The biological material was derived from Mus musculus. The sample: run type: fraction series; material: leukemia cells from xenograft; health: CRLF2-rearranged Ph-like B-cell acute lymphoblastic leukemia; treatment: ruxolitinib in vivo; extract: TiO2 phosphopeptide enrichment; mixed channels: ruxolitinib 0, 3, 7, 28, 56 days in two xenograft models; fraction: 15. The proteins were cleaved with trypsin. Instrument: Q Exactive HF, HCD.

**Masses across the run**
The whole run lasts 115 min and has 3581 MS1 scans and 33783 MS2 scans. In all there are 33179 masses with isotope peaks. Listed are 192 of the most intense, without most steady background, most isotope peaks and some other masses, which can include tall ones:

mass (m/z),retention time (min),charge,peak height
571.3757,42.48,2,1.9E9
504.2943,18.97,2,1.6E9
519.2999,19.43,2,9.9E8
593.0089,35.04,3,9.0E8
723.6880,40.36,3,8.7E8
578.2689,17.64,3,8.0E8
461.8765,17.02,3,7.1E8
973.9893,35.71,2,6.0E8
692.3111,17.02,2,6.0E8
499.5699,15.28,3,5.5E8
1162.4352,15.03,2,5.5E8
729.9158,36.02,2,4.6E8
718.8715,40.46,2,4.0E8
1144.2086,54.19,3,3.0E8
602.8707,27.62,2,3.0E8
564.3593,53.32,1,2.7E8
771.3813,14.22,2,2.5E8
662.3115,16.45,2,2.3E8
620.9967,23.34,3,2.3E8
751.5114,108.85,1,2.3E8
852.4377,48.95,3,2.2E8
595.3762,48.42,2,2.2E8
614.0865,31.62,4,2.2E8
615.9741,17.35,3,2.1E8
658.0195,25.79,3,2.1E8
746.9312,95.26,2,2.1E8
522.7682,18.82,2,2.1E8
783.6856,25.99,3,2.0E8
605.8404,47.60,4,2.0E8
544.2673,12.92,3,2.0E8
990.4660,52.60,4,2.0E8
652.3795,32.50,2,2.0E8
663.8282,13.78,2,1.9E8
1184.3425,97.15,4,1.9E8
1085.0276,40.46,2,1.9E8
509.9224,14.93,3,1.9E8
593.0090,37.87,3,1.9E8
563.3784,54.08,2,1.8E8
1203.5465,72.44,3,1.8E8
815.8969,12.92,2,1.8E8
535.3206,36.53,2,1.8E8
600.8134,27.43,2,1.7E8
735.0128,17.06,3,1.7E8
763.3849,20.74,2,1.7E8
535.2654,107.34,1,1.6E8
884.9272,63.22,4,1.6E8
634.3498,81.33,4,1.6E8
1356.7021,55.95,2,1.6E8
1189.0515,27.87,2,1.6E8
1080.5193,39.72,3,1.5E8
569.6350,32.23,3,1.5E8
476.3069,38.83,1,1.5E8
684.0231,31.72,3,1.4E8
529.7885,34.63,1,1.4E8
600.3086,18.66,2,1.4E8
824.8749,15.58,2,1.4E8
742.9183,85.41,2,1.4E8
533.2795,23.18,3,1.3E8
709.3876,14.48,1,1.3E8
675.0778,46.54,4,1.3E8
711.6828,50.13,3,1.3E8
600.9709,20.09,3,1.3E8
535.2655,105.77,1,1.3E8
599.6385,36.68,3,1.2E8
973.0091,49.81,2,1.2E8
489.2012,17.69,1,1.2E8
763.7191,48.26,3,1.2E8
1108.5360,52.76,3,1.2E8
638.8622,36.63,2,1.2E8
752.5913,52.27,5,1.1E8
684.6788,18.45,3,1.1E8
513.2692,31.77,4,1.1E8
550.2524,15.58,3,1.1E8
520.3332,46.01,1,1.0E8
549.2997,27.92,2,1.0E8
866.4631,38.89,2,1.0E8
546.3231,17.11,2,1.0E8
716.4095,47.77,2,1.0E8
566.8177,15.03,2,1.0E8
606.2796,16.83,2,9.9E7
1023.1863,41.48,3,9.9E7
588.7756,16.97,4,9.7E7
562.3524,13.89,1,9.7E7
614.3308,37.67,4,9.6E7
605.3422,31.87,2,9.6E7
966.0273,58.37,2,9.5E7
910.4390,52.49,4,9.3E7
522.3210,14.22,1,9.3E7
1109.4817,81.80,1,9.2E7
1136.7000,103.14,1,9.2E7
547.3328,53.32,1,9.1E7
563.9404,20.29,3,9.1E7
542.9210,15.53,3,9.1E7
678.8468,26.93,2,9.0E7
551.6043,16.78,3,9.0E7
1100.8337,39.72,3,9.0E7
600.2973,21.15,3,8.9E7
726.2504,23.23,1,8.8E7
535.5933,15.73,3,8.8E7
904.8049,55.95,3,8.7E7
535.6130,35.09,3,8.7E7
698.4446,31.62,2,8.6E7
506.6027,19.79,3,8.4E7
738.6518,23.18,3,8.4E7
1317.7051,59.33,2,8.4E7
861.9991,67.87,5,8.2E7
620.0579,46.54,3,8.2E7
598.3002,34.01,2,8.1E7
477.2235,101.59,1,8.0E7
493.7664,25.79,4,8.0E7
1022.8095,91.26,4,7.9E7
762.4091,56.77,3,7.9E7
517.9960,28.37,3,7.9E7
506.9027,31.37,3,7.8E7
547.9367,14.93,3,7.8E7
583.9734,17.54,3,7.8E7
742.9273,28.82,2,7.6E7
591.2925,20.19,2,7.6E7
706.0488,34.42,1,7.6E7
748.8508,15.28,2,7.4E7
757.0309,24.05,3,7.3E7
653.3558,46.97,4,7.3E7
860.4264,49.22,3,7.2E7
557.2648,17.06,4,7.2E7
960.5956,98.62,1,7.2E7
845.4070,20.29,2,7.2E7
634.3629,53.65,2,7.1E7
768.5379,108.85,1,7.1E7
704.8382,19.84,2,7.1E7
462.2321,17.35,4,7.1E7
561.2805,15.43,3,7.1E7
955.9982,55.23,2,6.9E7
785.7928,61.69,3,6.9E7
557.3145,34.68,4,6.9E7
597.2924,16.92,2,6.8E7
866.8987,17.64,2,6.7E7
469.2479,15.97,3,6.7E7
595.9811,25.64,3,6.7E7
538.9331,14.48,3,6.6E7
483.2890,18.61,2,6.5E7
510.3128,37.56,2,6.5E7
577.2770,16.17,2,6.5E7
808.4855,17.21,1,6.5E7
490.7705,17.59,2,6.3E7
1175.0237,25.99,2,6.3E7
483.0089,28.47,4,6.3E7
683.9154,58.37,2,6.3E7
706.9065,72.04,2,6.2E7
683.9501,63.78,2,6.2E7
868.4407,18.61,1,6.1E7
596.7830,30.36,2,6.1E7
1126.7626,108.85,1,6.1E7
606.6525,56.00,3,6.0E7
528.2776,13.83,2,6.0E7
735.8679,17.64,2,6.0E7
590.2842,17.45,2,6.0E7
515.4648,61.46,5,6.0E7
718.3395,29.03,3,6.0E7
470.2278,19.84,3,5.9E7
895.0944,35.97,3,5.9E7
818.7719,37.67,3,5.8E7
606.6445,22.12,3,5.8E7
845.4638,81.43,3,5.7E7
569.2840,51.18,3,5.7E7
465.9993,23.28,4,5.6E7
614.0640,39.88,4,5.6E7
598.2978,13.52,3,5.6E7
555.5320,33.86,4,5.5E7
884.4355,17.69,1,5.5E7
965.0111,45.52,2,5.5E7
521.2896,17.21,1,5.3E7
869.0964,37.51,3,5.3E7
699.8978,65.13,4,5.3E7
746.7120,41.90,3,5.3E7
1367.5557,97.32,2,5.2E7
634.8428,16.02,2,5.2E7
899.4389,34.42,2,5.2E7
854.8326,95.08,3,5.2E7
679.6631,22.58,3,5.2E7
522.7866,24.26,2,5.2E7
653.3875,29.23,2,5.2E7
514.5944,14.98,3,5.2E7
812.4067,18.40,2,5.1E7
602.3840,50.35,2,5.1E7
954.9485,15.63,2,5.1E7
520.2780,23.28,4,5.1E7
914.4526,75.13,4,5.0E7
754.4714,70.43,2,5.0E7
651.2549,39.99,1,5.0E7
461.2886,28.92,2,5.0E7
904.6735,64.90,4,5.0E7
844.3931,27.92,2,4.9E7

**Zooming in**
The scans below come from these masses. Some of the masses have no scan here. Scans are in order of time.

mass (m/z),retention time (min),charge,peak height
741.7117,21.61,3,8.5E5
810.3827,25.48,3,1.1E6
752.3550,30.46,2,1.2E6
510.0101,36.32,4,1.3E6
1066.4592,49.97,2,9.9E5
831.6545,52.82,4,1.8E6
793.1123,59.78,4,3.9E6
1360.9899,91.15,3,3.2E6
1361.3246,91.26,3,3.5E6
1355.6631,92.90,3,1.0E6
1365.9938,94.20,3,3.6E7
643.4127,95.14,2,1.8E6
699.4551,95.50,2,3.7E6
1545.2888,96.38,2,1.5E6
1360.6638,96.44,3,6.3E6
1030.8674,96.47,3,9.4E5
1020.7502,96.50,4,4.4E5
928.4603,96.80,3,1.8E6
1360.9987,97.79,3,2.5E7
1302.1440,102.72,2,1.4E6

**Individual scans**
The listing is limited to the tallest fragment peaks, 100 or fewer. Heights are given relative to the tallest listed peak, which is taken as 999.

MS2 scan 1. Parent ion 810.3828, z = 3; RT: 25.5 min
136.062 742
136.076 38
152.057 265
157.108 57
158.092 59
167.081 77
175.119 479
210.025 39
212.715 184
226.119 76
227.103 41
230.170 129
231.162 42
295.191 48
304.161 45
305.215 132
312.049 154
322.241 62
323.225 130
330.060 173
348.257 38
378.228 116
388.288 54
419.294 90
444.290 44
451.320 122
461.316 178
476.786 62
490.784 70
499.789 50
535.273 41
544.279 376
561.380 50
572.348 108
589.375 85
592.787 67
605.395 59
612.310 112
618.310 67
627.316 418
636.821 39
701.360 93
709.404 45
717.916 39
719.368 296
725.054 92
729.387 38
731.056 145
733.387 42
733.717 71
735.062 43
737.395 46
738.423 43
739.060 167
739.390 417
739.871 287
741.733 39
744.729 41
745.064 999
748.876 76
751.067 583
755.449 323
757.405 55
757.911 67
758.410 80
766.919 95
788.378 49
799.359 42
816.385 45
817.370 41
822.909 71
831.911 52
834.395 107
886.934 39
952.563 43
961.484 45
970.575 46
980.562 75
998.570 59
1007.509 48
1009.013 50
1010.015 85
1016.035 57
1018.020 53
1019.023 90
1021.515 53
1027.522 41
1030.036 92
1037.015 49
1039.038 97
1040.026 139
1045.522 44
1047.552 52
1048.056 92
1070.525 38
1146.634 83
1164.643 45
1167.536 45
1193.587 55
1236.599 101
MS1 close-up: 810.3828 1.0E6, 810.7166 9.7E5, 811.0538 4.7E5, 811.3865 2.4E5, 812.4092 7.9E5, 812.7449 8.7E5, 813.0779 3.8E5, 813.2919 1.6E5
Rank 1: (+304.21)-RQPS(+79.97)PQPS(+79.97)PRDLQSSER
Estimated confidence: 85%
Next best: (+304.21)-RQPS(+79.97)PQPSPRDLQSS(+79.97)ER, 5%
These differ only in where the modification sits.
Labelled peaks (best match): 175.119: y1, 304.161: y2, 719.368: y6, 834.395: y7, 544.279: y9²⁺, 461.316: b1, 231.162: b1²⁺, 589.375: b2, 295.191: b2²⁺, 157.108: y1-H2O, 158.092: y1-NH3, 701.360: y6-H2O, 816.385: y7-H2O, 817.370: y7-NH3, 1070.525: y9-NH3, 535.273: y9-H2O²⁺, 627.316: y11-H3PO4²⁺, 739.871: y13-H3PO4²⁺, 572.348: b2-NH3, 755.449: b4-H3PO4, 378.228: b4-H3PO4²⁺, 980.562: b6-H3PO4, 490.784: b6-H3PO4²⁺, 561.380: a2, 305.215: whole tag

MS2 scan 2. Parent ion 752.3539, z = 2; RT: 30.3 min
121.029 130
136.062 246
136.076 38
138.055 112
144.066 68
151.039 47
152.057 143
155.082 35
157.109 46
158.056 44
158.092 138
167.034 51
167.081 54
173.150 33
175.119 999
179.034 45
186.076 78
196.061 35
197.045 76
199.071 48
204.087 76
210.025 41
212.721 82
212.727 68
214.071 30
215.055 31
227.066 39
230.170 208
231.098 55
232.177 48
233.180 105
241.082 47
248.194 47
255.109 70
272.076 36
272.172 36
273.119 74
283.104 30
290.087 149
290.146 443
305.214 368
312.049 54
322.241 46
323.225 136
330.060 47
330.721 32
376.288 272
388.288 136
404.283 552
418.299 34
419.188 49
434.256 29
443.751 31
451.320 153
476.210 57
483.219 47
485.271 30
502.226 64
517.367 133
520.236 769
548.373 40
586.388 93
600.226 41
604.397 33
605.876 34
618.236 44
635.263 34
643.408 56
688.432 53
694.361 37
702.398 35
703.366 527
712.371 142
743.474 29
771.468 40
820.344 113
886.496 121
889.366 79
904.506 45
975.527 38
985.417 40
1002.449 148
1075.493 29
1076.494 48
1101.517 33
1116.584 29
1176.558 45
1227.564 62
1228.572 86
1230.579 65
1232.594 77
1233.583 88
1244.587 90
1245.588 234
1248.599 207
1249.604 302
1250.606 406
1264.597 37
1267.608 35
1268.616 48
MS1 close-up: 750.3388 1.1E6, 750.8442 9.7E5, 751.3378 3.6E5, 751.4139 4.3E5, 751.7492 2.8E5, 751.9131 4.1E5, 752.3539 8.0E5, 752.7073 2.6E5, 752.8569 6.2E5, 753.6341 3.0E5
Rank 1: (+304.21)-VLS(+79.97)GQDTEDR
Estimated confidence: 99%
Labelled peaks: 175.119: y1, 290.146: y2, 419.188: y3, 520.236: y4, 635.263: y5, 820.344: y7, 404.283: b1, 517.367: b2, 157.109: y1-H2O, 158.092: y1-NH3, 273.119: y2-NH3, 502.226: y4-H2O, 618.236: y5-NH3, 889.366: y8-H3PO4, 1002.449: y9-H3PO4, 586.388: b3-H3PO4, 643.408: b4-H3PO4, 771.468: b5-H3PO4, 886.496: b6-H3PO4, 1116.584: b8-H3PO4, 376.288: a1, 703.366: p-H3PO4²⁺, 231.098: int(TE), 305.214: whole tag

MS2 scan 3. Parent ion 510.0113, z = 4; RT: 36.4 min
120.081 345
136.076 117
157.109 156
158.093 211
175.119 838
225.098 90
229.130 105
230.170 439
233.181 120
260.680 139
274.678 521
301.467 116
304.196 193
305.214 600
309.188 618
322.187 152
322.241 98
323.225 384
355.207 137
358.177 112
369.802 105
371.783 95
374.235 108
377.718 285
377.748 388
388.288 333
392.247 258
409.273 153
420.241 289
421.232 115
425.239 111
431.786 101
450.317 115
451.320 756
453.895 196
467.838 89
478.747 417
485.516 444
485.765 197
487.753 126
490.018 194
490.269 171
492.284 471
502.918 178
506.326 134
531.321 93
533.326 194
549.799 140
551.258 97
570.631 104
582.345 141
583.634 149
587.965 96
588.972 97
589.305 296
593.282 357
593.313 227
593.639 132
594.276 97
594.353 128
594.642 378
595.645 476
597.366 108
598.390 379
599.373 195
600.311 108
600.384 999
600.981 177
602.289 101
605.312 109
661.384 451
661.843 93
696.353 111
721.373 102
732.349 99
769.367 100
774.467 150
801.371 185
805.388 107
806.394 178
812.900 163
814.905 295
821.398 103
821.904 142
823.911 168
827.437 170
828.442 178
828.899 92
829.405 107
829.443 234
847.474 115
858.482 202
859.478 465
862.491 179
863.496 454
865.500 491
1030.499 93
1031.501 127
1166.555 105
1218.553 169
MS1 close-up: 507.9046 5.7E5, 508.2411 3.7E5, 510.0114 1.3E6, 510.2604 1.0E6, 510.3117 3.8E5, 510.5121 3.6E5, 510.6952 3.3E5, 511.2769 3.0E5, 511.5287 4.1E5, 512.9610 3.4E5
Rank 1: (+304.21)-SRS(+79.97)HSDNDRFK(+304.21)
Estimated confidence: 99%
Labelled peaks: 451.320: y1, 598.390: y2, 377.748: y3²⁺, 492.284: y5²⁺, 549.799: y6²⁺, 593.313: y7²⁺, 661.843: y8²⁺, 392.247: b1, 274.678: b2²⁺, 358.177: b3²⁺, 696.353: y9-H3PO4²⁺, 531.321: b2-NH3, 309.188: b3-H3PO4²⁺, 377.718: b4-H3PO4²⁺, 421.232: b5-H3PO4²⁺, 478.747: b6-H3PO4²⁺, 593.282: b8-H3PO4²⁺, 485.516: p-H3PO4⁴⁺, 120.081: F immonium, 305.214: whole tag, 485.765: p-H3PO4⁴⁺+i

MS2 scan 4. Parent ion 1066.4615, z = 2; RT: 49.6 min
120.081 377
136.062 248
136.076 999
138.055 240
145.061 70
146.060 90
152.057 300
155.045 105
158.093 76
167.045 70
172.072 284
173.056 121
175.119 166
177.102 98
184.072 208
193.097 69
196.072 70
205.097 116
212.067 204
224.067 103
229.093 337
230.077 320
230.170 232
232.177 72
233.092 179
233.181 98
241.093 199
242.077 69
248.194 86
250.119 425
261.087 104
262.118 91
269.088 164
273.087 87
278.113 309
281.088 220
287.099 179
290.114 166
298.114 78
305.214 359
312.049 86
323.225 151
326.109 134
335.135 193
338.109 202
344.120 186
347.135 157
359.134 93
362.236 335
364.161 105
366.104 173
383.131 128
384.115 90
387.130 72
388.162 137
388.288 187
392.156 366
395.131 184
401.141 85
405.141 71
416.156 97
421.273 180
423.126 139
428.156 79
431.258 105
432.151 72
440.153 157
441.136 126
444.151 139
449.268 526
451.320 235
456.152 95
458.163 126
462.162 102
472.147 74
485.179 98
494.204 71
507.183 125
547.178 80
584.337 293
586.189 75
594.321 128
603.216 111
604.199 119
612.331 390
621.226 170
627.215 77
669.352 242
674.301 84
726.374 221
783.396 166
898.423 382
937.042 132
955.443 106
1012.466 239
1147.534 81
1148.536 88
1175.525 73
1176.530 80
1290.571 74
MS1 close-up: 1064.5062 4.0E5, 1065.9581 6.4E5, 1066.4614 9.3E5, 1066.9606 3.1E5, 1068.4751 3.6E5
Rank 1: (+304.21)-GSYGGGDGGYNGFGGDGGNY
Estimated confidence: 90%
Labelled peaks: 362.236: b1, 449.268: b2, 612.331: b3, 669.352: b4, 726.374: b5, 783.396: b6, 898.423: b7, 955.443: b8, 1012.466: b9, 1175.525: b10, 278.113: y2-H2O, 335.135: y3-H2O, 392.156: y4-H2O, 507.183: y5-H2O, 621.226: y7-H2O, 431.258: b2-H2O, 594.321: b3-H2O, 421.273: a2, 584.337: a3, 1147.534: a10, 172.072: int(GGG), 229.093: int(GGN), 230.077: int(GGD), 262.118: int(GFG), 287.099: int(GGGD), 344.120: int(DGGN), 120.081: F immonium, 136.076: Y immonium, 305.214: whole tag, 1148.536: a10+i, 1176.530: b10+i

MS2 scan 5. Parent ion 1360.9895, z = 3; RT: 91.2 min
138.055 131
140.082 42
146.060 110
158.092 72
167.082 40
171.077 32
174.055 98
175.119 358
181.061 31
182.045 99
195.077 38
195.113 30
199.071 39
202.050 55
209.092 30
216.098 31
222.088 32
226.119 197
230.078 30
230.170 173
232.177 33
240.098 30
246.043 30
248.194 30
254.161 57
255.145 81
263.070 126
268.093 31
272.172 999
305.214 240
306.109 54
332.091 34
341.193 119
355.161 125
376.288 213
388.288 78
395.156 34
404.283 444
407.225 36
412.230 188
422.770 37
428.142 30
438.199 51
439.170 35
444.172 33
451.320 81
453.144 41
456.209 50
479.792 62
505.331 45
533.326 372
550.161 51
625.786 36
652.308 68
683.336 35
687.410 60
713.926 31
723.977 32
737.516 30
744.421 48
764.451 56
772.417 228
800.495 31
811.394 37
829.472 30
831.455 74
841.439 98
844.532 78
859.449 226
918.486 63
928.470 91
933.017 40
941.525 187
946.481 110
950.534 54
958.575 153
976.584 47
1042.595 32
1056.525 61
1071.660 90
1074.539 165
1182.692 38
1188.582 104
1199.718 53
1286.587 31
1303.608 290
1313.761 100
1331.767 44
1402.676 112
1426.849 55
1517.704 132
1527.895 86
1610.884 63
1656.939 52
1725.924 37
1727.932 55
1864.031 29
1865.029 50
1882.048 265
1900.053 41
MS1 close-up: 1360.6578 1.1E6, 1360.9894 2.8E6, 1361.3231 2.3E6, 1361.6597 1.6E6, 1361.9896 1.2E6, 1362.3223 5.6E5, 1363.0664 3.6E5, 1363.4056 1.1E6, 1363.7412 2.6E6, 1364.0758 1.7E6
Rank 1: (+304.21)-VEM(+15.99)GTSSQNDVDMSWIPQETLNQINK(+304.21)AS(+79.97)PR via the M+1 peak
Estimated confidence: 85%
Next best: something else, 15%
Labelled peaks: 175.119: y1, 272.172: y2, 439.170: y3, 404.283: b1, 533.326: b2, 158.092: y1-NH3, 254.161: y2-H2O, 255.145: y2-NH3, 341.193: y3-H3PO4, 412.230: y4-H3PO4, 844.532: y5-H3PO4, 422.770: y5-H3PO4²⁺, 958.575: y6-H3PO4, 479.792: y6-H3PO4²⁺, 1071.660: y7-H3PO4, 1199.718: y8-H3PO4, 1313.761: y9-H3PO4, 1426.849: y10-H3PO4, 713.926: y10-H3PO4²⁺, 1527.895: y11-H3PO4, 764.451: y11-H3PO4²⁺, 1656.939: y12-H3PO4, 1882.048: y14-H3PO4, 941.525: y14-H3PO4²⁺, 376.288: a1, 505.331: a2, 216.098: int(SQ), 226.119: int(PQ), 230.078: int(ND), 355.161: int(PQE), 444.172: int(NDVD), 456.209: int(PQET), 683.336: int(PQETLN), 305.214: whole tag

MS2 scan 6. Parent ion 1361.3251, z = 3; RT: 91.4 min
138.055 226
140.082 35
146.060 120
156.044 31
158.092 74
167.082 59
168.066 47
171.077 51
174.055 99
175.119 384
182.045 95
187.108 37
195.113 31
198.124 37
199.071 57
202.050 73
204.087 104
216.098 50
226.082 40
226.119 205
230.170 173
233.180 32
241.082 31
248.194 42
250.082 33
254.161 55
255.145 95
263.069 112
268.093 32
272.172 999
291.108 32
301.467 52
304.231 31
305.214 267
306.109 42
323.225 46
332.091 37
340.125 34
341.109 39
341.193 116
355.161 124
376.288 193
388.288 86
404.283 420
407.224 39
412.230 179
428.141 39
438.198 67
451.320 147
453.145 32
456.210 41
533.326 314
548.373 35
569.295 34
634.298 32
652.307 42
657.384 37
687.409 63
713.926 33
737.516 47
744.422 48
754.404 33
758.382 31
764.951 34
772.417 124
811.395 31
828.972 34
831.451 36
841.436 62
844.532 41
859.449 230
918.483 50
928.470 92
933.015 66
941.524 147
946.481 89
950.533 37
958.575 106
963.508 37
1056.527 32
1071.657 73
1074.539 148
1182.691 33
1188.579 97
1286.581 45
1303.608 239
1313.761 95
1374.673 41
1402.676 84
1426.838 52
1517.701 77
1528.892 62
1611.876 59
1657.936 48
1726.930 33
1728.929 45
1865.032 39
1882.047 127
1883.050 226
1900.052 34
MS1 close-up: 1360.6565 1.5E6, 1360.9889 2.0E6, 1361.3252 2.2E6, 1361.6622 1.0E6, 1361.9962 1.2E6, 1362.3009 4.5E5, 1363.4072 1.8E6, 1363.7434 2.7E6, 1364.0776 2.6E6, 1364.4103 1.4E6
Rank 1: (+304.21)-VEM(+15.99)GTSSQNDVDMSWIPQETLNQINK(+304.21)AS(+79.97)PR via the M+2 peak
Estimated confidence: 70%
Next best: something else, 30%
Labelled peaks: 175.119: y1, 272.172: y2, 404.283: b1, 533.326: b2, 158.092: y1-NH3, 254.161: y2-H2O, 255.145: y2-NH3, 341.193: y3-H3PO4, 412.230: y4-H3PO4, 844.532: y5-H3PO4, 958.575: y6-H3PO4, 1071.657: y7-H3PO4, 1313.761: y9-H3PO4, 657.384: y9-H3PO4²⁺, 1426.838: y10-H3PO4, 713.926: y10-H3PO4²⁺, 754.404: y10-NH3²⁺, 828.972: y12-H3PO4²⁺, 1882.047: y14-H3PO4, 941.524: y14-H3PO4²⁺, 376.288: a1, 355.161: int(PQE), 456.210: int(PQET), 569.295: int(PQETL), 305.214: whole tag, 1883.050: y14-H3PO4+i

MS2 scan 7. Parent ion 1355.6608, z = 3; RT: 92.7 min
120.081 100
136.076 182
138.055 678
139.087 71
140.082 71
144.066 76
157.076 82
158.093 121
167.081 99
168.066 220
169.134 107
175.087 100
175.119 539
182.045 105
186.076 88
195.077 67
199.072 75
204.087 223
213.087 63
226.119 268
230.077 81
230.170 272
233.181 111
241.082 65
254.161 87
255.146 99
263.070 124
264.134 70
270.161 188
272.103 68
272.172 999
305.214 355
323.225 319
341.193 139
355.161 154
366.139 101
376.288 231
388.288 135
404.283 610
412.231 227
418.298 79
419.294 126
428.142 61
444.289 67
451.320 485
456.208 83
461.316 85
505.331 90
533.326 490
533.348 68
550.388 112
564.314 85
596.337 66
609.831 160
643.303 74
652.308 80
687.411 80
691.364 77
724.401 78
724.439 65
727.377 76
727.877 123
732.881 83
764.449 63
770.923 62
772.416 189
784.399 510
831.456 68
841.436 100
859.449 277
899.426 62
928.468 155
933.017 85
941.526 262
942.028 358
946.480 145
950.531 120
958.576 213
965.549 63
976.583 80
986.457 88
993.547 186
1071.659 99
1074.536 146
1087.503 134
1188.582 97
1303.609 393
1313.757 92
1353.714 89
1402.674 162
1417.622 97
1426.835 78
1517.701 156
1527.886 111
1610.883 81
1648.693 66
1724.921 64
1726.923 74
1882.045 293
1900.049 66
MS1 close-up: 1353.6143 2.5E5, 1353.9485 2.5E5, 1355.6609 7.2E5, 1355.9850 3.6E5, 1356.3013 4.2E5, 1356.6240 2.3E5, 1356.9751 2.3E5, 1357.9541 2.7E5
Rank 1: (+304.21)-VEMGTSSQNDVDMSWIPQETLNQINK(+304.21)AS(+79.97)PR via the M+1 peak
Estimated confidence: 90%
Labelled peaks: 175.119: y1, 272.172: y2, 404.283: b1, 533.326: b2, 158.093: y1-NH3, 254.161: y2-H2O, 255.146: y2-NH3, 341.193: y3-H3PO4, 412.231: y4-H3PO4, 958.576: y6-H3PO4, 1071.659: y7-H3PO4, 1313.757: y9-H3PO4, 1426.835: y10-H3PO4, 1527.886: y11-H3PO4, 764.449: y11-H3PO4²⁺, 1882.045: y14-H3PO4, 941.526: y14-H3PO4²⁺, 376.288: a1, 505.331: a2, 355.161: int(PQE), 456.208: int(PQET), 305.214: whole tag, 942.028: y14-H3PO4²⁺+i

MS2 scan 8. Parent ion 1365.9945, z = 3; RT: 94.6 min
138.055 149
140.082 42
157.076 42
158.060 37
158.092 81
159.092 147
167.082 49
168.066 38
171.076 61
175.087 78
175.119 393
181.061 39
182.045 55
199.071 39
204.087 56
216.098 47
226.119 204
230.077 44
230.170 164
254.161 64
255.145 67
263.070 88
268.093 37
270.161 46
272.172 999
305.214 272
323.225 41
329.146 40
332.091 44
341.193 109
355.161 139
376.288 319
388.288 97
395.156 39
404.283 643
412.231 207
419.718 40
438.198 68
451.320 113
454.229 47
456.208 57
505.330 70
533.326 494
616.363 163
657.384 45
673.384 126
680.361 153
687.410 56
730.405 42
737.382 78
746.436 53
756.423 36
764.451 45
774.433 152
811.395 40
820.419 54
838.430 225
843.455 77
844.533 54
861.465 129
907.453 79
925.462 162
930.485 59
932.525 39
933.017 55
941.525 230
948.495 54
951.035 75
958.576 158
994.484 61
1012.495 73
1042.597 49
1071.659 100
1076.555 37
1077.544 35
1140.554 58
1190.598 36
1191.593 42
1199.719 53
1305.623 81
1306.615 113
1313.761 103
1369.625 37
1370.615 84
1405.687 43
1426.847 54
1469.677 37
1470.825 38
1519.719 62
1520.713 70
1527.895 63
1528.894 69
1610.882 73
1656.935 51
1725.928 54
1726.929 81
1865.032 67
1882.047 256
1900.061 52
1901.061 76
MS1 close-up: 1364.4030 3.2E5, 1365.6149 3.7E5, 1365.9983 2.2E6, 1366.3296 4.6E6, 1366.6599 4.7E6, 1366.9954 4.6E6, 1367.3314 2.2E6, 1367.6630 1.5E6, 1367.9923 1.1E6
Rank 1: (+304.21)-VEM(+15.99)GTSSQNDVDM(+15.99)SWIPQETLNQINK(+304.21)AS(+79.97)PR
Estimated confidence: 99%
Labelled peaks: 175.119: y1, 272.172: y2, 404.283: b1, 533.326: b2, 680.361: b3, 737.382: b4, 838.430: b5, 925.462: b6, 1012.495: b7, 1140.554: b8, 1369.625: b10, 158.092: y1-NH3, 254.161: y2-H2O, 255.145: y2-NH3, 341.193: y3-H3PO4, 412.231: y4-H3PO4, 844.533: y5-H3PO4, 958.576: y6-H3PO4, 1071.659: y7-H3PO4, 1199.719: y8-H3PO4, 1313.761: y9-H3PO4, 657.384: y9-H3PO4²⁺, 1426.847: y10-H3PO4, 1527.895: y11-H3PO4, 764.451: y11-H3PO4²⁺, 1656.935: y12-H3PO4, 1882.047: y14-H3PO4, 941.525: y14-H3PO4²⁺, 616.363: b3-CH4SO, 673.384: b4-CH4SO, 774.433: b5-CH4SO, 820.419: b5-H2O, 861.465: b6-CH4SO, 907.453: b6-H2O, 948.495: b7-CH4SO, 994.484: b7-H2O, 1076.555: b8-CH4SO, 1190.598: b9-CH4SO, 1305.623: b10-CH4SO, 1519.719: b12-CH4SO, 376.288: a1, 505.330: a2, 216.098: int(SQ), 226.119: int(PQ), 230.077: int(ND), 263.070: int(DM(+15.99)), 329.146: int(NDV), 355.161: int(PQE), 456.208: int(PQET), 159.092: W immonium, 305.214: whole tag, 1191.593: b9-CH4SO+i, 1520.713: b12-CH4SO+i, 1528.894: y11-H3PO4+i

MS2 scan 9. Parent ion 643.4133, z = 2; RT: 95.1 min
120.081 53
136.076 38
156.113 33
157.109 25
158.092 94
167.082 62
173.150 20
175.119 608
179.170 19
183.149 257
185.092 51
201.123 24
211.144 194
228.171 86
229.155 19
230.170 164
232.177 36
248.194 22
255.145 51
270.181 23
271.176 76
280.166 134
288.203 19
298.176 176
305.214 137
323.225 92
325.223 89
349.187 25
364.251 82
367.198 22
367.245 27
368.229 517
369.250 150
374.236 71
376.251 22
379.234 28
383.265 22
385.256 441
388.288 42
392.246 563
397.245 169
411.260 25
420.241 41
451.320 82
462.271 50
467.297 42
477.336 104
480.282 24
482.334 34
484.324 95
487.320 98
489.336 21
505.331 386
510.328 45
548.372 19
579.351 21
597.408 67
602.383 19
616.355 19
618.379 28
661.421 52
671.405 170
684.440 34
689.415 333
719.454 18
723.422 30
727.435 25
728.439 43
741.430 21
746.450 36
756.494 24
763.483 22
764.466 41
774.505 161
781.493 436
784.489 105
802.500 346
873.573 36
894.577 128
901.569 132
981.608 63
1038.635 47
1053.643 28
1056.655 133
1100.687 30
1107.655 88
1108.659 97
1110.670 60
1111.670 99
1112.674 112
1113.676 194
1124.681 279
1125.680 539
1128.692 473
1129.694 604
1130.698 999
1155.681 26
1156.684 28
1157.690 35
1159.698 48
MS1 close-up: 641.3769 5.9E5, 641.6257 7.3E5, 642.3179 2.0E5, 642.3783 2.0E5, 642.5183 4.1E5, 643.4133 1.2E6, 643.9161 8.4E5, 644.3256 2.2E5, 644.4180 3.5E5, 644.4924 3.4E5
Rank 1: (+304.21)-SLPSLVPLR
Estimated confidence: 99%
Labelled peaks: 175.119: y1, 288.203: y2, 385.256: y3, 484.324: y4, 597.408: y5, 684.440: y6, 781.493: y7, 894.577: y8, 392.246: b1, 505.331: b2, 602.383: b3, 689.415: b4, 802.500: b5, 901.569: b6, 157.109: y1-H2O, 158.092: y1-NH3, 271.176: y2-NH3, 367.245: y3-H2O, 368.229: y3-NH3, 467.297: y4-NH3, 763.483: y7-H2O, 764.466: y7-NH3, 487.320: b2-H2O, 671.405: b4-H2O, 784.489: b5-H2O, 364.251: a1, 477.336: a2, 661.421: a4, 774.505: a5, 873.573: a6, 167.082: int(PS-H2O), 183.149: int(LP-CO), 185.092: int(PS), 201.123: int(SL), 211.144: int(LP), 280.166: int(LPS-H2O), 298.176: int(LPS), 397.245: int(PSLV), 411.260: int(LPSL), 305.214: whole tag

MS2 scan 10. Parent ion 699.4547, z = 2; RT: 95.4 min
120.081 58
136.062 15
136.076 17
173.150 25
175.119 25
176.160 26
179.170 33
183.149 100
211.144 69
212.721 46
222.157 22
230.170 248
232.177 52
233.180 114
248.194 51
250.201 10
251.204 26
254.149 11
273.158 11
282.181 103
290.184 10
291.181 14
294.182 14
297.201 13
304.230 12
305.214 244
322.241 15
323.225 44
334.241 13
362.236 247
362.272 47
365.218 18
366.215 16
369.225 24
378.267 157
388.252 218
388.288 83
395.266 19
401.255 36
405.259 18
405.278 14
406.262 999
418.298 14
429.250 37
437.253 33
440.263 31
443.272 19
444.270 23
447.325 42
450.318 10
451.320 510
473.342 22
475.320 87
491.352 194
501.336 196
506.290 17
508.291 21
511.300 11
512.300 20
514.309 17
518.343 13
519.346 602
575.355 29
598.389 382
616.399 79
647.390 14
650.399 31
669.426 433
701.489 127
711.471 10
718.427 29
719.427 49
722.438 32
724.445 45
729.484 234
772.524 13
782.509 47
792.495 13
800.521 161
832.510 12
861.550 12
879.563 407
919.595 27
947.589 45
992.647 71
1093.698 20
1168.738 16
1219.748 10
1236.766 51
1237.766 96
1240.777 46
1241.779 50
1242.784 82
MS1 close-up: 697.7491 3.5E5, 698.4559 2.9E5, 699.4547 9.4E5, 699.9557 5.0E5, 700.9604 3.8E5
Rank 1: (+304.21)-TLPIAFK(+304.21)
Estimated confidence: 99%
Labelled peaks: 451.320: y1, 598.389: y2, 669.426: y3, 782.509: y4, 879.563: y5, 992.647: y6, 406.262: b1, 519.346: b2, 616.399: b3, 729.484: b4, 800.521: b5, 947.589: b6, 501.336: b2-H2O, 711.471: b4-H2O, 378.267: a1, 491.352: a2, 701.489: a4, 772.524: a5, 919.595: a6, 183.149: int(LP-CO), 211.144: int(LP), 282.181: int(PIA), 395.266: int(LPIA), 429.250: int(PIAF), 120.081: F immonium, 305.214: whole tag

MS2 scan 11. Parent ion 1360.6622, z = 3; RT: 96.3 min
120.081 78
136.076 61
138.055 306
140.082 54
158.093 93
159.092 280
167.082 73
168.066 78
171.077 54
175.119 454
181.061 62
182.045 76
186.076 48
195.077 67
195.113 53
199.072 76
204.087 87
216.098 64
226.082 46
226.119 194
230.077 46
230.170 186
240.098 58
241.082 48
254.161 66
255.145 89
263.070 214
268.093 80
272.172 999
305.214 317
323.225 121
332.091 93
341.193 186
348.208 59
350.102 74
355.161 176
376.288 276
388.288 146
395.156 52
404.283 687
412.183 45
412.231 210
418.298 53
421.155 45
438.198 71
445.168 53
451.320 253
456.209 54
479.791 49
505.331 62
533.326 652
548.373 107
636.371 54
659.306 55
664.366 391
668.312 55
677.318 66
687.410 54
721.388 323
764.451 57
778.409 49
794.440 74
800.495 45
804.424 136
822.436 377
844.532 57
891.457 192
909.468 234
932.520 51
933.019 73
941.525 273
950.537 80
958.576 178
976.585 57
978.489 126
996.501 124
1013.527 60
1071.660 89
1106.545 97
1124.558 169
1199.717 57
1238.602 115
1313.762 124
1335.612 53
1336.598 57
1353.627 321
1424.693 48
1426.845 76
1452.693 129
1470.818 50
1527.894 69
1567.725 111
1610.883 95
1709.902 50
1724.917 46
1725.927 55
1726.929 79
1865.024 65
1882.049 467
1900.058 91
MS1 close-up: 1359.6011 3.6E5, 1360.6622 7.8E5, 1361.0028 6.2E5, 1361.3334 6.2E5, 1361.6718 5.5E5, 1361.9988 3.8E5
Against scan 8, this peptide measures about 16.00 Da lighter. Recurring here: scan 8's b1, b2, y1 and y2. Shifted by that mass: that scan's b3 to 664.366, b4 to 721.388, b5 to 822.436, b6 to 909.468, b7 to 996.501.
Rank 1: (+304.21)-VEMGTSSQNDVDM(+15.99)SWIPQETLNQINK(+304.21)AS(+79.97)PR
Estimated confidence: 99%
Labelled peaks: 175.119: y1, 272.172: y2, 404.283: b1, 533.326: b2, 664.366: b3, 721.388: b4, 822.436: b5, 909.468: b6, 996.501: b7, 1124.558: b8, 1238.602: b9, 1353.627: b10, 1452.693: b11, 1567.725: b12, 158.093: y1-NH3, 254.161: y2-H2O, 255.145: y2-NH3, 341.193: y3-H3PO4, 421.155: y3-H2O, 412.231: y4-H3PO4, 844.532: y5-H3PO4, 958.576: y6-H3PO4, 479.791: y6-H3PO4²⁺, 1071.660: y7-H3PO4, 1199.717: y8-H3PO4, 1313.762: y9-H3PO4, 1426.845: y10-H3PO4, 1527.894: y11-H3PO4, 764.451: y11-H3PO4²⁺, 1882.049: y14-H3PO4, 941.525: y14-H3PO4²⁺, 804.424: b5-H2O, 891.457: b6-H2O, 978.489: b7-H2O, 1106.545: b8-H2O, 1335.612: b10-H2O, 1336.598: b10-NH3, 376.288: a1, 505.331: a2, 636.371: a3, 794.440: a5, 1424.693: a11, 216.098: int(SQ), 226.119: int(PQ), 230.077: int(ND), 263.070: int(DM(+15.99)), 332.091: int(DM(+15.99)S-H2O), 350.102: int(DM(+15.99)S), 355.161: int(PQE), 445.168: int(SQND), 456.209: int(PQET), 159.092: W immonium, 305.214: whole tag

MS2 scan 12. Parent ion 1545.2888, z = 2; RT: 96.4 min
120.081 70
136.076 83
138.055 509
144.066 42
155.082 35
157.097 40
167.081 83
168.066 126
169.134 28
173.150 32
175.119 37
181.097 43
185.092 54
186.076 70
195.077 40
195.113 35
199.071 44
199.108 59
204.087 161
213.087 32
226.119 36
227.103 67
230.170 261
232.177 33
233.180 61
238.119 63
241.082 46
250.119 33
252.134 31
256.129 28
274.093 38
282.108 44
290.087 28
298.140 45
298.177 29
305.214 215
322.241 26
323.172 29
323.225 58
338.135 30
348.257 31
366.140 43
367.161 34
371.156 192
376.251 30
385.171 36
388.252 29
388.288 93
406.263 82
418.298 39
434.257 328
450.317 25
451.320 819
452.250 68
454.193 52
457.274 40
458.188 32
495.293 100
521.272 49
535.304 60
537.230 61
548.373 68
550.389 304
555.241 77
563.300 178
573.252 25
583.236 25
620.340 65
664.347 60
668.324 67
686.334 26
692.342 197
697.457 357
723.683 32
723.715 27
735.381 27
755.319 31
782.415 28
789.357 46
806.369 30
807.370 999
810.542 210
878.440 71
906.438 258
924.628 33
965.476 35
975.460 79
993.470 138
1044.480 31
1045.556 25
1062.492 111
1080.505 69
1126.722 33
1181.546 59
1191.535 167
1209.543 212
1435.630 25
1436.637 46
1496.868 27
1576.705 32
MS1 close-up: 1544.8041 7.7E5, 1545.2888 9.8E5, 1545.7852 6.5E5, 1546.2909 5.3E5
Rank 1: (+304.21)-EEEDVSSEPEASPSADTTILFVK(+304.21) via the M+1 peak
Estimated confidence: 99%
Labelled peaks: 451.320: y1, 550.389: y2, 697.457: y3, 810.542: y4, 434.257: b1, 563.300: b2, 692.342: b3, 807.370: b4, 906.438: b5, 993.470: b6, 1080.505: b7, 1209.543: b8, 1435.630: b10, 789.357: b4-H2O, 975.460: b6-H2O, 1062.492: b7-H2O, 1191.535: b8-H2O, 406.263: a1, 535.304: a2, 664.347: a3, 878.440: a5, 965.476: a6, 1181.546: a8, 157.097: int(SP-CO), 167.081: int(SP-H2O), 185.092: int(SP), 199.108: int(EP-CO), 227.103: int(EP), 238.119: int(ASP-H2O), 256.129: int(ASP), 298.140: int(PEA), 371.156: int(PSAD), 385.171: int(PEAS), 573.252: int(PSADTT), 120.081: F immonium, 305.214: whole tag, 1436.637: b10+i

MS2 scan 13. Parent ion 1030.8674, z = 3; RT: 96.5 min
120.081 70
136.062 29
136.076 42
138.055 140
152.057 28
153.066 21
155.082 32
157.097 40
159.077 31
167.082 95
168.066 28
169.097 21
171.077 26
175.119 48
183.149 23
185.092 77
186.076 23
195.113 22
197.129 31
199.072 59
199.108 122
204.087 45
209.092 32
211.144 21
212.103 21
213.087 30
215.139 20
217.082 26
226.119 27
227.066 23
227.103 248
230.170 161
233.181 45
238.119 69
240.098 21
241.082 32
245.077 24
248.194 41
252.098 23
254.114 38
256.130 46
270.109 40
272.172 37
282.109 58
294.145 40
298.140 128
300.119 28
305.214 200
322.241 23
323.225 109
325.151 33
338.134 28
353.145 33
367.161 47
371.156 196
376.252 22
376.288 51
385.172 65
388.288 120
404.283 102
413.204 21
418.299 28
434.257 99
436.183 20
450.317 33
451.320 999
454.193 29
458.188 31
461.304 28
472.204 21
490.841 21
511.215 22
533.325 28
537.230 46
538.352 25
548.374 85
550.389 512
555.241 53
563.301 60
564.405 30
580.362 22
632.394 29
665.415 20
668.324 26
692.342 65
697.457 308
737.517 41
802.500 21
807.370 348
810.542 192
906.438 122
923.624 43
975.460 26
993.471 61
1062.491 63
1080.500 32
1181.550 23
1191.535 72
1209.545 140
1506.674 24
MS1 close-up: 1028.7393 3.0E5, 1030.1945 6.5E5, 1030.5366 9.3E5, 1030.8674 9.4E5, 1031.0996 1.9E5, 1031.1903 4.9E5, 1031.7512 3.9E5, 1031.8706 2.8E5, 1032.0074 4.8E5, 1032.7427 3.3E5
Rank 1: (+304.21)-EEEDVSSEPEASPSADTTILFVK(+304.21) via the M+2 peak
Estimated confidence: 99%
Labelled peaks: 451.320: y1, 550.389: y2, 697.457: y3, 810.542: y4, 923.624: y5, 434.257: b1, 563.301: b2, 692.342: b3, 807.370: b4, 906.438: b5, 993.471: b6, 1080.500: b7, 1209.545: b8, 1506.674: b11, 975.460: b6-H2O, 1062.491: b7-H2O, 1191.535: b8-H2O, 1181.550: a8, 157.097: int(SP-CO), 159.077: int(AS), 167.082: int(SP-H2O), 185.092: int(SP), 197.129: int(TI-H2O), 199.072: int(SE-H2O), 199.108: int(EP-CO), 209.092: int(EP-H2O), 215.139: int(TI), 217.082: int(SE), 227.066: int(ED-H2O), 227.103: int(EP), 238.119: int(ASP-H2O), 245.077: int(ED), 256.130: int(ASP), 298.140: int(PEA), 371.156: int(PSAD), 385.172: int(PEAS), 472.204: int(PSADT), 120.081: F immonium, 305.214: whole tag

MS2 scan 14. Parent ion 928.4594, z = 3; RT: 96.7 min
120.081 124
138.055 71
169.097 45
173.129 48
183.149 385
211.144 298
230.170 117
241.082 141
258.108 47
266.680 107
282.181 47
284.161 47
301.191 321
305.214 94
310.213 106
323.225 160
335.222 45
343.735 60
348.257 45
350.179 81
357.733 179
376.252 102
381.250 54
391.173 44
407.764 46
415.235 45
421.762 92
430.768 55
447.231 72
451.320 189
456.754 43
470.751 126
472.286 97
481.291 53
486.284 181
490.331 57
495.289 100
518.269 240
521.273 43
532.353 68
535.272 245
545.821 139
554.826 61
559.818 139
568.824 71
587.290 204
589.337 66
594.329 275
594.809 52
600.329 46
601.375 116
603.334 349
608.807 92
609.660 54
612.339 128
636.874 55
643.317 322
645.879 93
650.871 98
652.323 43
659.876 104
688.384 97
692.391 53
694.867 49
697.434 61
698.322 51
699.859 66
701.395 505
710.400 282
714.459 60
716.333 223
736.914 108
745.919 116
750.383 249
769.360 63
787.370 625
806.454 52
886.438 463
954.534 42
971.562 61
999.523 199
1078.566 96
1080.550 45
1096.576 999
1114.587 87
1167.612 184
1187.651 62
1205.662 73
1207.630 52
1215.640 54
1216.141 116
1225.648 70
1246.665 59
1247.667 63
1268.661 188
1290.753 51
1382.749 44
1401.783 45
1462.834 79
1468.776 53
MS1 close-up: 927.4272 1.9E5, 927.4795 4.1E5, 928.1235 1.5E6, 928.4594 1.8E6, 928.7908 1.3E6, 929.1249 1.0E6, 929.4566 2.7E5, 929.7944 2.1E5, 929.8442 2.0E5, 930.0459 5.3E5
Rank 1: (+304.21)-ARS(+79.97)IQEFSLTAPLVAES(+79.97)ARGGAS via the M+1 peak
Estimated confidence: 99%
Labelled peaks: 447.231: y5, 518.269: y6, 376.252: b1, 532.353: b2, 266.680: b2²⁺, 350.179: b3²⁺, 470.751: b5²⁺, 535.272: b6²⁺, 608.807: b7²⁺, 652.323: b8²⁺, 587.290: y7-H3PO4, 716.333: y8-H3PO4, 787.370: y9-H3PO4, 886.438: y10-H3PO4, 999.523: y11-H3PO4, 1096.576: y12-H3PO4, 1167.612: y13-H3PO4, 1268.661: y14-H3PO4, 1468.776: y16-H3PO4, 601.375: b3-H3PO4, 301.191: b3-H3PO4²⁺, 714.459: b4-H3PO4, 357.733: b4-H3PO4²⁺, 421.762: b5-H3PO4²⁺, 971.562: b6-H3PO4, 486.284: b6-H3PO4²⁺, 559.818: b7-H3PO4²⁺, 1205.662: b8-H3PO4, 603.334: b8-H3PO4²⁺, 643.317: b8-H2O²⁺, 659.876: b9-H3PO4²⁺, 699.859: b9-H2O²⁺, 710.400: b10-H3PO4²⁺, 750.383: b10-H2O²⁺, 745.919: b11-H3PO4²⁺, 348.257: a1, 169.097: int(AP), 183.149: int(PL-CO), 211.144: int(PL), 258.108: int(QE), 282.181: int(APL), 310.213: int(PLV), 381.250: int(APLV), 120.081: F immonium, 305.214: whole tag

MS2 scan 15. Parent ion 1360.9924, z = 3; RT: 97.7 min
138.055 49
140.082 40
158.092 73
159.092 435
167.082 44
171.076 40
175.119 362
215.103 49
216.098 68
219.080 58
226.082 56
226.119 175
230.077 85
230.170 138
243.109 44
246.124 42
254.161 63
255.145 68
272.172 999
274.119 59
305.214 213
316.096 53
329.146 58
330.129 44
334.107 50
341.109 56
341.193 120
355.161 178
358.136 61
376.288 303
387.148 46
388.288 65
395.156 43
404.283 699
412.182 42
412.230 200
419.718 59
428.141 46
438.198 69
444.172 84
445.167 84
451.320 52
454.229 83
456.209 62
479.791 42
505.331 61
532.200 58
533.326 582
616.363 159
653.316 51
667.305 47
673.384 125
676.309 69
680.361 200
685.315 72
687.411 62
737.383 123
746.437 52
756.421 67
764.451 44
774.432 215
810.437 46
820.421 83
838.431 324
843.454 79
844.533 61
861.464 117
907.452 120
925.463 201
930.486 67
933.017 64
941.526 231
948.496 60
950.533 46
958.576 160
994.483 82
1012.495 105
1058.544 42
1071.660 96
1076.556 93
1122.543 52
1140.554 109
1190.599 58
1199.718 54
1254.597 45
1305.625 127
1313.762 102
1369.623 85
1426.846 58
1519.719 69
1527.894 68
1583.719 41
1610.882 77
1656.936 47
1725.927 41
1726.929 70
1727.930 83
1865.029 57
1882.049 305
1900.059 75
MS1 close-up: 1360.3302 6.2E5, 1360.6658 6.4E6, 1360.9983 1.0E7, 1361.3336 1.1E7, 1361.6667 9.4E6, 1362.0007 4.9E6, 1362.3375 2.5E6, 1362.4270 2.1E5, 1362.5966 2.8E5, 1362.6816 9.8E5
Rank 1: (+304.21)-VEM(+15.99)GTSSQNDVDMSWIPQETLNQINK(+304.21)AS(+79.97)PR via the M+1 peak
Estimated confidence: 99%
Labelled peaks: 175.119: y1, 272.172: y2, 404.283: b1, 533.326: b2, 680.361: b3, 737.383: b4, 838.431: b5, 925.463: b6, 1012.495: b7, 1140.554: b8, 1254.597: b9, 1369.623: b10, 1583.719: b12, 158.092: y1-NH3, 254.161: y2-H2O, 255.145: y2-NH3, 341.193: y3-H3PO4, 412.230: y4-H3PO4, 844.533: y5-H3PO4, 958.576: y6-H3PO4, 479.791: y6-H3PO4²⁺, 1071.660: y7-H3PO4, 1199.718: y8-H3PO4, 1313.762: y9-H3PO4, 1426.846: y10-H3PO4, 1527.894: y11-H3PO4, 764.451: y11-H3PO4²⁺, 1656.936: y12-H3PO4, 1882.049: y14-H3PO4, 941.526: y14-H3PO4²⁺, 616.363: b3-CH4SO, 673.384: b4-CH4SO, 774.432: b5-CH4SO, 820.421: b5-H2O, 861.464: b6-CH4SO, 907.452: b6-H2O, 948.496: b7-CH4SO, 994.483: b7-H2O, 1076.556: b8-CH4SO, 1122.543: b8-H2O, 1190.599: b9-CH4SO, 1305.625: b10-CH4SO, 1519.719: b12-CH4SO, 376.288: a1, 505.331: a2, 810.437: a5, 215.103: int(DV), 216.098: int(SQ), 219.080: int(MS), 226.119: int(PQ), 230.077: int(ND), 243.109: int(QN), 246.124: int(SW-CO), 274.119: int(SW), 316.096: int(EM(+15.99)G-H2O), 329.146: int(NDV), 330.129: int(DVD), 334.107: int(EM(+15.99)G), 355.161: int(PQE), 358.136: int(QND), 444.172: int(NDVD), 445.167: int(SQND), 456.209: int(PQET), 159.092: W immonium, 305.214: whole tag

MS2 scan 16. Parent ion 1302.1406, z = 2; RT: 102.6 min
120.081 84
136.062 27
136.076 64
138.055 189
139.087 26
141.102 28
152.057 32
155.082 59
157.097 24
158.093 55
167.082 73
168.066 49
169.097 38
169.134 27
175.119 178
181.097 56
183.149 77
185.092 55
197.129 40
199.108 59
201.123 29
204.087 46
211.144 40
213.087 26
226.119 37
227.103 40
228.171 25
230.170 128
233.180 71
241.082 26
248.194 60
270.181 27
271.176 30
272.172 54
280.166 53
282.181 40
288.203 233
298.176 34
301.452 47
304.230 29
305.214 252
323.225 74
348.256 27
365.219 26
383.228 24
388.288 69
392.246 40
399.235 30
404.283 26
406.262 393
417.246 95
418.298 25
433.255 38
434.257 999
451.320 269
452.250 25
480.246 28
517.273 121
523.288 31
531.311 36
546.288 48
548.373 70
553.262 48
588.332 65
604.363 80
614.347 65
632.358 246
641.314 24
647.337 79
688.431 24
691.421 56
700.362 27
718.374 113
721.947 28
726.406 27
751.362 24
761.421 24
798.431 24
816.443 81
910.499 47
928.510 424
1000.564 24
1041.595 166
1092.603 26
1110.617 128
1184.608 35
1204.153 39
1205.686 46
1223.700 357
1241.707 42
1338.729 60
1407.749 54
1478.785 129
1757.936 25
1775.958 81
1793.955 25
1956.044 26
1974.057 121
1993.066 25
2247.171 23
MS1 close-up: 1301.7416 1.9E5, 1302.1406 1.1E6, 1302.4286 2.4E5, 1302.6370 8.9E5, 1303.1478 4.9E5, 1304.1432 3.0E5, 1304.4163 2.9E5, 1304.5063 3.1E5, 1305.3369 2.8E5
Rank 1: (+304.21)-EPTPSIASDIS(+79.97)LPIAT(+79.97)Q(+0.98)ELR
Estimated confidence: 45%
Next best: (+304.21)-EPTPSIAS(+79.97)DIS(+79.97)LPIATQELR via the M+1 peak, 40%
Labelled peaks (best match): 175.119: y1, 288.203: y2, 417.246: y3, 546.288: y4, 434.257: b1, 531.311: b2, 632.358: b3, 816.443: b5, 1000.564: b7, 158.093: y1-NH3, 271.176: y2-NH3, 399.235: y3-H2O, 700.362: y6-H3PO4, 910.499: y8-H3PO4, 614.347: b3-H2O, 798.431: b5-H2O, 1184.608: b9-H2O, 406.262: a1, 604.363: a3, 280.166: int(PSI-H2O), 282.181: int(PIA), 298.176: int(PSI), 305.214: whole tag

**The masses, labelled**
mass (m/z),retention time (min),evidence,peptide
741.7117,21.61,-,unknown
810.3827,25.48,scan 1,(+304.21)-RQPS(+79.97)PQPS(+79.97)PRDLQSSER (site uncertain)
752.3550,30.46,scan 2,(+304.21)-VLS(+79.97)GQDTEDR
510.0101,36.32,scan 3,(+304.21)-SRS(+79.97)HSDNDRFK(+304.21)
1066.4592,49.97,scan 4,(+304.21)-GSYGGGDGGYNGFGGDGGNY
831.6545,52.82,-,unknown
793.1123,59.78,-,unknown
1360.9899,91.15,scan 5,(+304.21)-VEM(+15.99)GTSSQNDVDMSWIPQETLNQINK(+304.21)AS(+79.97)PR via the M+1 peak
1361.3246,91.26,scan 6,(+304.21)-VEM(+15.99)GTSSQNDVDMSWIPQETLNQINK(+304.21)AS(+79.97)PR via the M+2 peak (uncertain)
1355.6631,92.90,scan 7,(+304.21)-VEMGTSSQNDVDMSWIPQETLNQINK(+304.21)AS(+79.97)PR via the M+1 peak
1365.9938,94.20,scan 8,(+304.21)-VEM(+15.99)GTSSQNDVDM(+15.99)SWIPQETLNQINK(+304.21)AS(+79.97)PR
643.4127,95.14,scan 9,(+304.21)-SLPSLVPLR
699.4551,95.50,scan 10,(+304.21)-TLPIAFK(+304.21)
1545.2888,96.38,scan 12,(+304.21)-EEEDVSSEPEASPSADTTILFVK(+304.21) via the M+1 peak
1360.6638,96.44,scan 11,(+304.21)-VEMGTSSQNDVDM(+15.99)SWIPQETLNQINK(+304.21)AS(+79.97)PR
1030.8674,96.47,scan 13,(+304.21)-EEEDVSSEPEASPSADTTILFVK(+304.21) via the M+2 peak
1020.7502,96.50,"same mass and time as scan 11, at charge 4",(+304.21)-VEMGTSSQNDVDM(+15.99)SWIPQETLNQINK(+304.21)AS(+79.97)PR
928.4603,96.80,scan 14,(+304.21)-ARS(+79.97)IQEFSLTAPLVAES(+79.97)ARGGAS via the M+1 peak
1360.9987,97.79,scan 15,(+304.21)-VEM(+15.99)GTSSQNDVDMSWIPQETLNQINK(+304.21)AS(+79.97)PR via the M+1 peak
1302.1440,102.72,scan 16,(+304.21)-EPTPSIASDIS(+79.97)LPIAT(+79.97)Q(+0.98)ELR (modification uncertain)